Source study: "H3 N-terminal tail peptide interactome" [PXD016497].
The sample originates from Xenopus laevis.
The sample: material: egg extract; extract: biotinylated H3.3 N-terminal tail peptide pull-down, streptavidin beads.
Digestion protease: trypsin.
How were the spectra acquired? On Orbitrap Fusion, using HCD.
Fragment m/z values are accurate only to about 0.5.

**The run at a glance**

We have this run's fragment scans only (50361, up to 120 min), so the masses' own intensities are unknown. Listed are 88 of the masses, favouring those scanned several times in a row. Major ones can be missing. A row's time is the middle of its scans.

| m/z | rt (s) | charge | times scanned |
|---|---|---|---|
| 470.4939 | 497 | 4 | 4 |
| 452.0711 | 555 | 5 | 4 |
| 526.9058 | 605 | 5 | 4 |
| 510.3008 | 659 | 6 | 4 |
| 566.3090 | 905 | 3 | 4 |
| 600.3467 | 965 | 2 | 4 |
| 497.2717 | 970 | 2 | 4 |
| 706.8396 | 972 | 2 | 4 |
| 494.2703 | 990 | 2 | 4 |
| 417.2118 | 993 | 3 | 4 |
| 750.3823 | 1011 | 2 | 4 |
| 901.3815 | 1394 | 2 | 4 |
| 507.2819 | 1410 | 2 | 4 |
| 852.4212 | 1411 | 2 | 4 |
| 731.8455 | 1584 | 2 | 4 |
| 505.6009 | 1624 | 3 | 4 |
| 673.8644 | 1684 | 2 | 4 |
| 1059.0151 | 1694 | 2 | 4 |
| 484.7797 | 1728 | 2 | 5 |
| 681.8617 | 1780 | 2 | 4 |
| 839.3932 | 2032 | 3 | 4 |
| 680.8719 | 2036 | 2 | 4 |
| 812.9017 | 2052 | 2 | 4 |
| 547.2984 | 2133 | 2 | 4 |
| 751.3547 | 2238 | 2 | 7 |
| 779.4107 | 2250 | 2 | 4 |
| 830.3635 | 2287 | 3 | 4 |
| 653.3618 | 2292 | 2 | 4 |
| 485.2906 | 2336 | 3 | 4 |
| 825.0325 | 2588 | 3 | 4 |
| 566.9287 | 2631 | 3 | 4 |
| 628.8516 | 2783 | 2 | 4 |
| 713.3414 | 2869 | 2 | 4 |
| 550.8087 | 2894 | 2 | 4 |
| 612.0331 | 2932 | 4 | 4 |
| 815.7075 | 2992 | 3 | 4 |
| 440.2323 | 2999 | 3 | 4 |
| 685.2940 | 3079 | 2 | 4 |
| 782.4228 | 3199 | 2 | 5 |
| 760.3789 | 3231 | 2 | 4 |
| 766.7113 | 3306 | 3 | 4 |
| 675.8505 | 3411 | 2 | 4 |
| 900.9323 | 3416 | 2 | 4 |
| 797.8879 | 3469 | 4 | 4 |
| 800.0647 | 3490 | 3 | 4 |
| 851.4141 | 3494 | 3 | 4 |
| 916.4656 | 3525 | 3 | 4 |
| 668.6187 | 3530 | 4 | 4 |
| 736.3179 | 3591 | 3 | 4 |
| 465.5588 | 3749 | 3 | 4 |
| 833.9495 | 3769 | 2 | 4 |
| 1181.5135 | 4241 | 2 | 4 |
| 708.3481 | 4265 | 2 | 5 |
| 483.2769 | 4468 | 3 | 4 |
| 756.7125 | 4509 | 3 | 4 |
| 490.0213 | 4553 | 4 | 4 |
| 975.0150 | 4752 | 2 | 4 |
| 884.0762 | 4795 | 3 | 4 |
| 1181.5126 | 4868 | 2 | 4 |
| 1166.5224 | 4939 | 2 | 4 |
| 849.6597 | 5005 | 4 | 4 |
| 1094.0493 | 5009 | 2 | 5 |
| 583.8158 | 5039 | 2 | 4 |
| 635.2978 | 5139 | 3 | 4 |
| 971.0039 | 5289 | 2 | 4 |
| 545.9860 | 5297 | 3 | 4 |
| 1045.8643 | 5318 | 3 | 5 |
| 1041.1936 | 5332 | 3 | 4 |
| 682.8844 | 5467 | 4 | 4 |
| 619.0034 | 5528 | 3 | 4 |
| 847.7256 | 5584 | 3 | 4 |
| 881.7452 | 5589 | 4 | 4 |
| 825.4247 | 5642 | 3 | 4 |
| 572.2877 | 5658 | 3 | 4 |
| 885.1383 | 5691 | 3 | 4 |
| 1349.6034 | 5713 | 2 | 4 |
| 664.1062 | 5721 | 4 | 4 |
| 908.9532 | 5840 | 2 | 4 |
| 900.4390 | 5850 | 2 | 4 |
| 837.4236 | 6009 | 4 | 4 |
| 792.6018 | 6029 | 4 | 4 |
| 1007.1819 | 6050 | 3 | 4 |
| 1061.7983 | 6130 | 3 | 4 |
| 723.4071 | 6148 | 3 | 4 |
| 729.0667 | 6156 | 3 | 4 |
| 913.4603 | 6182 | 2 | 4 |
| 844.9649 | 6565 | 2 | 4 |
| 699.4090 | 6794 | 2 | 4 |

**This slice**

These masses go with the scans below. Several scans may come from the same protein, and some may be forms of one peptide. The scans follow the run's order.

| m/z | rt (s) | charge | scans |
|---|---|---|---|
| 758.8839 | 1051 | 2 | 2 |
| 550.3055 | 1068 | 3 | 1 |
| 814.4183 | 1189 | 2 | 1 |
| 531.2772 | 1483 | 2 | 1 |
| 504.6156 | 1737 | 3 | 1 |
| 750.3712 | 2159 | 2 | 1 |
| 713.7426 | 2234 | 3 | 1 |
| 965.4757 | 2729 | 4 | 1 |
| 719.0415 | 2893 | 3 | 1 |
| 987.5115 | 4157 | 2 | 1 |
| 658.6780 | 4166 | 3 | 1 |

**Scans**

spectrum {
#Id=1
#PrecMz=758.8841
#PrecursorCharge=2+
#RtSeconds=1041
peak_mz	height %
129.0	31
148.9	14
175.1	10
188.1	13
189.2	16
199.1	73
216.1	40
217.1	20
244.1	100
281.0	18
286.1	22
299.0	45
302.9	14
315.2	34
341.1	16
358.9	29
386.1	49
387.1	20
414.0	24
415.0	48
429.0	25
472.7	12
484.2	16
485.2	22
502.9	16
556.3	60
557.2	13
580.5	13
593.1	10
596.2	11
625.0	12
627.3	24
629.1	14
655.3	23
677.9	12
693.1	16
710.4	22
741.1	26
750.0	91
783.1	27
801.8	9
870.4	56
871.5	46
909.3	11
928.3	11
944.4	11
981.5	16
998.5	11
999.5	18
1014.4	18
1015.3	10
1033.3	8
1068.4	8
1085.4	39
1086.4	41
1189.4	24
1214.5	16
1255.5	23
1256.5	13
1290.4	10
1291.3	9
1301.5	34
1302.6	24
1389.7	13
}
Peaks accounted for: y2 +PK = 244.1, y3 +A = 315.2, y4 +A = 386.1, y5 +V = 485.2, y6 +A = 556.3, y7 +V = 655.3, y8 +Q = 783.1, y9 +S = 870.4, y10 +Q = 998.5, y11 +S = 1085.4, y12 +E = 1214.5, y13 +S = 1301.5, b2 +QS = 216.1, b3 +S = 302.9, y1-H2O = 129.0, y10-NH3 = 981.5, y11-NH3 = 1068.4, b2-NH3 = 199.1, b3-NH3 = 286.1, b4-H2O = 414.0, b4-NH3 = 415.0, b6-H2O = 629.1, b9-NH3 = 944.4, b10-H2O = 1014.4, b13-H2O = 1255.5, a2 = 188.1, precursor-H2O^2 = 750.0, y6 isotope = 557.2, y13 isotope = 1302.6
Top candidate: QSSESQSQVAVAAPK
Match confidence: 0.99
From: Eukaryotic Translation initiation factor 4 gamma 1 isoform X1 (eif4g1.L, A0A8J0V8H5)

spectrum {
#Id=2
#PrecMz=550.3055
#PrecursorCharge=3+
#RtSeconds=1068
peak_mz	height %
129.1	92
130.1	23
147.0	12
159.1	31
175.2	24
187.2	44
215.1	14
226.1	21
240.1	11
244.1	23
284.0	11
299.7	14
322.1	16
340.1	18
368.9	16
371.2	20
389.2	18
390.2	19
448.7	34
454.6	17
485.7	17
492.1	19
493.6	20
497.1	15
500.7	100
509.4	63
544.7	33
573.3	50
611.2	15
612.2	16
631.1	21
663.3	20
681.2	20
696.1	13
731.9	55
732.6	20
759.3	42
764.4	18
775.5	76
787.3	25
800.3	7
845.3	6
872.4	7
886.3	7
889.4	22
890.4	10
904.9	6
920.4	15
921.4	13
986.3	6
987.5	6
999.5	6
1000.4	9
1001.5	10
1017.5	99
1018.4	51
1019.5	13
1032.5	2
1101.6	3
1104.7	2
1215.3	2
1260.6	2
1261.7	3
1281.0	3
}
Peaks accounted for: y1 +K = 147.0, y5 = 663.3, y6 +T = 764.4, y8 +GV = 920.4, y9 +P = 1017.5, y9^2 = 509.4, y9^3 = 340.1, y10^2 +K = 573.3, y11 +D = 1260.6, y11^2 = 631.1, y12^2 +T = 681.2, y12^3 = 454.6, y13^2 +T = 731.9, y14^2 +S = 775.5, b2 +VS = 187.2, b4 +TT = 389.2, b10 = 986.3, b10^2 = 493.6, y1-H2O = 129.1, y7-H2O = 845.3, y9-H2O = 999.5, y9-NH3 = 1000.4, b4-H2O = 371.2, a2 = 159.1, y9 isotope = 1018.4
Top candidate: VSTTDKPGVTVNFRK
Match confidence: 0.99
From: Eukaryotic Translation initiation factor 4 gamma 1 isoform X1 (eif4g1.L, A0A8J0V8H5)

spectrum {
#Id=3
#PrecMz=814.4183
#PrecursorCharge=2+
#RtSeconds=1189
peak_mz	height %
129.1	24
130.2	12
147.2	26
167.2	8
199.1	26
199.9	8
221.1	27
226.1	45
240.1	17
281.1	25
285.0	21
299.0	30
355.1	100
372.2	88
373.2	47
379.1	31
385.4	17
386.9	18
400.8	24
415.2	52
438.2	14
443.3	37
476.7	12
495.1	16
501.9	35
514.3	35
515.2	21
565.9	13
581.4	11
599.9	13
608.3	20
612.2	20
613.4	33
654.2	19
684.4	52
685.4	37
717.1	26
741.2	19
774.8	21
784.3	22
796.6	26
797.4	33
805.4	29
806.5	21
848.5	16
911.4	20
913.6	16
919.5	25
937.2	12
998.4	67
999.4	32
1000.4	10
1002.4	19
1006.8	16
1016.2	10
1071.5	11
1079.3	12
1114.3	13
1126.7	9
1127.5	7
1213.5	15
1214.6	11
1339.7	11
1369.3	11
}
Peaks accounted for: y1 +K = 147.2, y3 +PK = 372.2, y4 +A = 443.3, y5 +A = 514.3, y6 +V = 613.4, y7 +A = 684.4, y9 +QV = 911.4, y10 +S = 998.4, y11 +Q = 1126.7, y12 +S = 1213.5, b2 +[-17.0265]-QS = 199.1, b4 +SE = 415.2, b5 +S = 501.9, b7 +QS = 717.1, b11 = 1114.3, y1-H2O = 129.1, b6-H2O = 612.2, precursor-H2O^2 = 805.4, y10 isotope = 999.4, y12 isotope = 1214.6
Top candidate: [-17.0265]-QSSESQSQVAVAAPKK
Match confidence: 0.99
From: Eukaryotic Translation initiation factor 4 gamma 1 isoform X1 (eif4g1.L, A0A8J0V8H5)

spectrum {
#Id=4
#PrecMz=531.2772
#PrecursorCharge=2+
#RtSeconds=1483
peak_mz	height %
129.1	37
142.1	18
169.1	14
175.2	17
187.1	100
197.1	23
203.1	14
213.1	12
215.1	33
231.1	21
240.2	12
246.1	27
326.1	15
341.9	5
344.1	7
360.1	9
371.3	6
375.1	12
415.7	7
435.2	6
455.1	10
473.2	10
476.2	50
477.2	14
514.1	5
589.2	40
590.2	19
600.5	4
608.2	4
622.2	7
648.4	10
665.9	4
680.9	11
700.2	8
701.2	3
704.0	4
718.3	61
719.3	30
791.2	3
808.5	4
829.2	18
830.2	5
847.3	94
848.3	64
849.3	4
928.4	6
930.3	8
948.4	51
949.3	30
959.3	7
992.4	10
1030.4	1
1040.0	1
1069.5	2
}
Peaks accounted for: y1 +R = 175.2, y2 +A = 246.1, y3 +E = 375.1, y4 +T = 476.2, y5 +L = 589.2, y6 +E = 718.3, y6^2 = 360.1, y7 +E = 847.3, y8 +T = 948.4, b2 +LT = 215.1, b3 +E = 344.1, b4 +E = 473.2, y6-H2O = 700.2, y7-H2O = 829.2, y8-H2O = 930.3, b2-H2O = 197.1, b3-H2O = 326.1, b4-H2O = 455.1, a2 = 187.1, y4 isotope = 477.2, y5 isotope = 590.2, y6 isotope = 719.3, y7 isotope = 848.3, y8 isotope = 949.3
Top candidate: LTEELTEAR
Match confidence: 0.99
From: a variant or close relative of Eukaryotic Translation initiation factor 4 gamma 1 isoform X1 (eif4g1.L, A0A8J0V8H5)

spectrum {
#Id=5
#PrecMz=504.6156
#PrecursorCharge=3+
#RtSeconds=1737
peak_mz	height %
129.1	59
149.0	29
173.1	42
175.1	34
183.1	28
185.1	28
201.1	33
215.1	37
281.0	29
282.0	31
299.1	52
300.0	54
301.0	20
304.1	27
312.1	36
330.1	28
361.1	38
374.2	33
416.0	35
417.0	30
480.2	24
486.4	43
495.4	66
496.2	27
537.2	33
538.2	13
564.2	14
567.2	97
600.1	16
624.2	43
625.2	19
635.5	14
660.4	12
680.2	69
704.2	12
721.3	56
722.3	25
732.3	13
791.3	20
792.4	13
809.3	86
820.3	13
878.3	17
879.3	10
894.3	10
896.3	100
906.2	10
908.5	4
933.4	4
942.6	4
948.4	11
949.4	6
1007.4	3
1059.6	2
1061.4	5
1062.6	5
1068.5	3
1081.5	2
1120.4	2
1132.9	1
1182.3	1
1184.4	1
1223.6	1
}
Peaks accounted for: y1 +R = 175.1, y4 +AAG = 374.2, y5 +Y = 537.2, y6 +S = 624.2, y7 +P = 721.3, y7^2 = 361.1, y8 +V = 820.3, y9 +K = 948.4, y11^2 +HI = 600.1, y12^2 +A = 635.5, b5 = 564.2, b7 +KV = 791.3, b10-H2O = 1120.4, b13-H2O^2 = 660.4, a2 = 215.1, y5 isotope = 538.2, y6 isotope = 625.2, y7 isotope = 722.3, b7 isotope = 792.4, y9 isotope = 949.4
Top candidate: LEAHIKVPSYAAGR
Match confidence: 0.99
From: Insulin-like growth factor 2 mRNA-binding protein 3-B (igf2bp3-b, O57526)

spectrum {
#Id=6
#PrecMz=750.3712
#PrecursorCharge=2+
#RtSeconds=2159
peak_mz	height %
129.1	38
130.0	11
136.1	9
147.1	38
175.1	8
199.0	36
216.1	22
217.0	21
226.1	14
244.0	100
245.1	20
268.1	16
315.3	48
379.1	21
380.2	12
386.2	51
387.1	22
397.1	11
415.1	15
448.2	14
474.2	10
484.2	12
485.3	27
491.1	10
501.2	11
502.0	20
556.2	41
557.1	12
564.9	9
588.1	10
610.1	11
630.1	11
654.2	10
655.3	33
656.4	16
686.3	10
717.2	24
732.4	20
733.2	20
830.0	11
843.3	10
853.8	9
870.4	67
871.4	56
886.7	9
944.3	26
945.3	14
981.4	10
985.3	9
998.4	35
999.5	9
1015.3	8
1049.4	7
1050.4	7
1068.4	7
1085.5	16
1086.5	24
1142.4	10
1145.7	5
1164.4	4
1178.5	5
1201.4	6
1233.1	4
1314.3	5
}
Relative to scan 1, this peptide measures about 17.03 Da lighter. The peaks in common include scan 1's y3, y4, y5, y6, y7, y9, y10 and y11. Shifted by that mass: scan 1's b2 to 199.0.
Peaks accounted for: y1 +K = 147.1, y2 +P = 244.0, y3 +A = 315.3, y4 +A = 386.2, y5 +V = 485.3, y6 +A = 556.2, y7 +V = 655.3, y9 +SQ = 870.4, y10 +Q = 998.4, y11 +S = 1085.5, b2 +[-17.0265]-QS = 199.0, b4 +SE = 415.1, b5 +S = 502.0, b6 +Q = 630.1, b7 +S = 717.2, b9 +QV = 944.3, b10 +A = 1015.3, y1-H2O = 129.1, y2-H2O = 226.1, y10-NH3 = 981.4, y11-NH3 = 1068.4, b3-H2O = 268.1, b4-H2O = 397.1, b5-H2O = 484.2, y6 isotope = 557.1, y7 isotope = 656.4, b9 isotope = 945.3, y10 isotope = 999.5
Top candidate: [-17.0265]-QSSESQSQVAVAAPK
Match confidence: 0.99
From: Eukaryotic Translation initiation factor 4 gamma 1 isoform X1 (eif4g1.L, A0A8J0V8H5)

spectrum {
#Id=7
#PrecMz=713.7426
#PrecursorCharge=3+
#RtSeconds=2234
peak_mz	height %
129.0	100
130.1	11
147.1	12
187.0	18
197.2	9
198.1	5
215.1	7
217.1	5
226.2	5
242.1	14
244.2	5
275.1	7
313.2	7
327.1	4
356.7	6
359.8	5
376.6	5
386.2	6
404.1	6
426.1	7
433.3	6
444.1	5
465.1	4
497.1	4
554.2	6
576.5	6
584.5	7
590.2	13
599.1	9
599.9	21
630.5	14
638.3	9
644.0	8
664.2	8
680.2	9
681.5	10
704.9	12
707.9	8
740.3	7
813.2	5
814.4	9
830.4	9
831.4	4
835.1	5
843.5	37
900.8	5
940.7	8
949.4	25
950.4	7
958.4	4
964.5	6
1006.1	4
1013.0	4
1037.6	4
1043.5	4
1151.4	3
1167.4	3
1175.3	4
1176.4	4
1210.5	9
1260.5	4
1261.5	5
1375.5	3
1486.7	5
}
Peaks accounted for: y1 +K = 147.1, y7 = 830.4, y9 +NV = 1043.5, y11^2 +NE = 644.0, y13 +SL = 1486.7, y18^2 = 1006.1, b2 +KI = 242.1, b5 +IQA = 554.2, b7 +VS = 740.3, b11 = 1210.5, y1-H2O = 129.0, y17-H2O^2 = 940.7, y17^2 or b9-H2O = 949.4, precursor-H2O^3 = 707.9, y7 isotope = 831.4
Top candidate: KIIQAVSLNENVQLNKAEK
Match confidence: 0.99
From: a variant or close relative of Eukaryotic Translation initiation factor 4 gamma 1 isoform X1 (eif4g1.L, A0A8J0V8H5)

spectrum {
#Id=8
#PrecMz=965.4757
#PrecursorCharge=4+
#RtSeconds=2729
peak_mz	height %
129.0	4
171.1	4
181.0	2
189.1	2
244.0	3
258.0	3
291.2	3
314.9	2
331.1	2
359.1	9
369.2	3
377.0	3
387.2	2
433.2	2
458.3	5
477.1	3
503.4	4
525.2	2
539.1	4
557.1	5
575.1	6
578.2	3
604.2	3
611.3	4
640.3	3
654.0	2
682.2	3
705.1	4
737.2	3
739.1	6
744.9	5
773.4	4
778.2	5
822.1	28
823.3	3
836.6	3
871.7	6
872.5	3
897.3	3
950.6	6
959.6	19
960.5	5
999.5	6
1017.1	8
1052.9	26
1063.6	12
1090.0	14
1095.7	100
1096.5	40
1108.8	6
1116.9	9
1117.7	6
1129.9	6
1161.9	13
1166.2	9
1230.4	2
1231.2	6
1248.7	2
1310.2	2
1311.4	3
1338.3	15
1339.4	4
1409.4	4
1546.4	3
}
Peaks accounted for: y3 +GSK = 291.2, y13^2 = 705.1, y14^2 +H = 773.4, y19^2 = 1017.1, y20^2 +A = 1052.9, y21^2 +Q = 1116.9, y22^2 +V = 1166.2, y26^2 = 1338.3, y31^3 = 1063.6, y32^3 +P = 1095.7, y34^3 +PT = 1161.9, b2 +TS = 189.1, b4 +ST = 377.0, b6 +PT = 575.1, b9 +PPQ = 897.3, y1-H2O = 129.0, b2-H2O = 171.1, b4-H2O = 359.1, y18^2 or y28^3 = 959.6, y32-H2O^3 or y32-NH3^3 = 1090.0
Top candidate: TSSTPTPPQSTVGSAEVQAN[+0.9840]GESVHHVTVVVRPDDGSK
Match confidence: 0.40
From: a variant or close relative of Eukaryotic Translation initiation factor 4 gamma 1 isoform X1 (eif4g1.L, A0A8J0V8H5), if the peptide is right

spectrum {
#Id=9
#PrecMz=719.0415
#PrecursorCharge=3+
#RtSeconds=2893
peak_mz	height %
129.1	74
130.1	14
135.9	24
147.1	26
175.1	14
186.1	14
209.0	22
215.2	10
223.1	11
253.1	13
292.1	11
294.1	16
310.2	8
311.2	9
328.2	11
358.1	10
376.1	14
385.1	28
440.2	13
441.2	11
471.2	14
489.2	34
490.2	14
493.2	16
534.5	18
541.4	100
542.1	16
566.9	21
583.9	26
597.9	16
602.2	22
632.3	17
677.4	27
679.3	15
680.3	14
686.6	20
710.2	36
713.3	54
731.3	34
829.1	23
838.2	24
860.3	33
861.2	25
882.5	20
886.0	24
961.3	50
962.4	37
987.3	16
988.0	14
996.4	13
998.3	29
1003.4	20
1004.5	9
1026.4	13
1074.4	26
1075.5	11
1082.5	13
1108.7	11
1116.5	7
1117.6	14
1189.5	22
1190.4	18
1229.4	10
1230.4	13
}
Peaks accounted for: y4 = 376.1, y5 +L = 489.2, y6 +I = 602.2, y7 +E = 731.3, y8 +E = 860.3, y9 +T = 961.3, y10 +I = 1074.4, y11 +D = 1189.5, y17^2 = 886.0, b3 +IRD = 385.1, b8 = 838.2, b10^2 +KD = 541.4, b11^2 +I = 597.9, y5 isotope = 490.2, y10 isotope = 1075.5, y11 isotope = 1190.4
Top candidate: IRDPNQGGKDITEEILSGGR
Match confidence: 0.99
From: Eukaryotic Translation initiation factor 4 gamma 1 isoform X1 (eif4g1.L, A0A8J0V8H5)

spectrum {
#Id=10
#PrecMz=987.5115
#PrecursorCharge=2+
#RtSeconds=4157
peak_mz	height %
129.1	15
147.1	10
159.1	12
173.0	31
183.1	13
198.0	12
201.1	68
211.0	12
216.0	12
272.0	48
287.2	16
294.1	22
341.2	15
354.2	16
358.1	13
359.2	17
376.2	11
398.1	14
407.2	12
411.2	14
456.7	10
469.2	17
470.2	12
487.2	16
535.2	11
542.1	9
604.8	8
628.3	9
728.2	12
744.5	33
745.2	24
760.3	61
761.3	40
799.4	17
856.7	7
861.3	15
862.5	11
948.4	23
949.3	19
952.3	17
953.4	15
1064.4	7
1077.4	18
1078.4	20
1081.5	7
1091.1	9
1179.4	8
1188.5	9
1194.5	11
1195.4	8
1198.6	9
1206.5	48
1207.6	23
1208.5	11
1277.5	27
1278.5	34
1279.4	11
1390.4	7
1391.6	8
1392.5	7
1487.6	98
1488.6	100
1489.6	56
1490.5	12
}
Peaks accounted for: y1 +K = 147.1, y2 +F = 294.1, y3 +I = 407.2, y4 +Q = 535.2, y6 +PQ = 760.3, y7 +T = 861.3, y8 +S = 948.4, y9 +E = 1077.4, y10 +E = 1206.5, y11 +A = 1277.5, y13 +PL = 1487.6, y13^2 = 744.5, b2 +SL = 201.1, b3 +A = 272.0, b4 +S = 359.2, b5 +Q = 487.2, y10-H2O = 1188.5, y14-H2O^2 = 799.4, b2-H2O = 183.1, b4-H2O = 341.2, b5-H2O = 469.2, a2 = 173.0, y10 isotope = 1207.6, y13 isotope = 1488.6
Top candidate: SLASQPLAEESTPQQIFK
Match confidence: 0.99
From: Eukaryotic Translation initiation factor 4 gamma 1 isoform X1 (eif4g1.L, A0A8J0V8H5)

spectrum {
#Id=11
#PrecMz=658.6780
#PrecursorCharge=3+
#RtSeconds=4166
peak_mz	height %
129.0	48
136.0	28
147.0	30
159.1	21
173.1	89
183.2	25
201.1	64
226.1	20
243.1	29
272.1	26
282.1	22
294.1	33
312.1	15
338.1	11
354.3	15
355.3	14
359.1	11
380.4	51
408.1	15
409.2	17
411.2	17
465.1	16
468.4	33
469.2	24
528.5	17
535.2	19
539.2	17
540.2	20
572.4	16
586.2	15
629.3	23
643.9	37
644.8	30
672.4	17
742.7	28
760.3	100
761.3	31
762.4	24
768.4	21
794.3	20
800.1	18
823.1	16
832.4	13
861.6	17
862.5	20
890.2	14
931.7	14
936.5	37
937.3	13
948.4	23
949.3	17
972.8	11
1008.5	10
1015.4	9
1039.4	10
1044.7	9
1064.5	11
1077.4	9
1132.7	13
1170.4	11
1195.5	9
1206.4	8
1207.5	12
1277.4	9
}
The same neutral mass as scan 10, in a different charge state and at about the same time. Shared peaks include that scan's y1, y2, y4, y6, y8, y9, y10 and y11.
Peaks accounted for: y1 +K = 147.0, y2 +F = 294.1, y4 +QI = 535.2, y6 +PQ = 760.3, y8 +ST = 948.4, y9 +E = 1077.4, y9^2 = 539.2, y10 +E = 1206.4, y11 +A = 1277.4, b2 +SL = 201.1, b3 +A = 272.1, b4 +S = 359.1, b8 = 768.4, y1-H2O = 129.0, a2 = 173.1, y6 isotope = 761.3, y8 isotope = 949.3
Top candidate: SLASQPLAEESTPQQIFK
Match confidence: 0.99
From: Eukaryotic Translation initiation factor 4 gamma 1 isoform X1 (eif4g1.L, A0A8J0V8H5)

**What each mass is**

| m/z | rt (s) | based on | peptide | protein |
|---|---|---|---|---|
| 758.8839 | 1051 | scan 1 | QSSESQSQVAVAAPK | eif4g1.L |
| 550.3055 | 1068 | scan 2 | VSTTDKPGVTVNFRK | eif4g1.L |
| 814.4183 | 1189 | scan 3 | [-17.0265]-QSSESQSQVAVAAPKK | eif4g1.L |
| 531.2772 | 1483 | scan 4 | LTEELTEAR | a variant or close relative of eif4g1.L |
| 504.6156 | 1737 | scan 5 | LEAHIKVPSYAAGR | igf2bp3-b |
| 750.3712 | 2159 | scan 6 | [-17.0265]-QSSESQSQVAVAAPK | eif4g1.L |
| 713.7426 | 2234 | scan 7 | KIIQAVSLNENVQLNKAEK | a variant or close relative of eif4g1.L |
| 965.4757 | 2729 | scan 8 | TSSTPTPPQSTVGSAEVQAN[+0.9840]GESVHHVTVVVRPDDGSK (only a guess) | a variant or close relative of eif4g1.L, if the peptide is right |
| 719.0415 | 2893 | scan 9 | IRDPNQGGKDITEEILSGGR | eif4g1.L |
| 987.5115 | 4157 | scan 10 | SLASQPLAEESTPQQIFK | eif4g1.L |
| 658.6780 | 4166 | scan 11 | SLASQPLAEESTPQQIFK | eif4g1.L |

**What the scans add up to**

- Scans 1, 2, 3, 4, 6, 7, 9, 10 and 11: 7 peptides of Eukaryotic Translation initiation factor 4 gamma 1 isoform X1 (eif4g1.L, A0A8J0V8H5) or of its close relatives. Scan 8 may belong here too.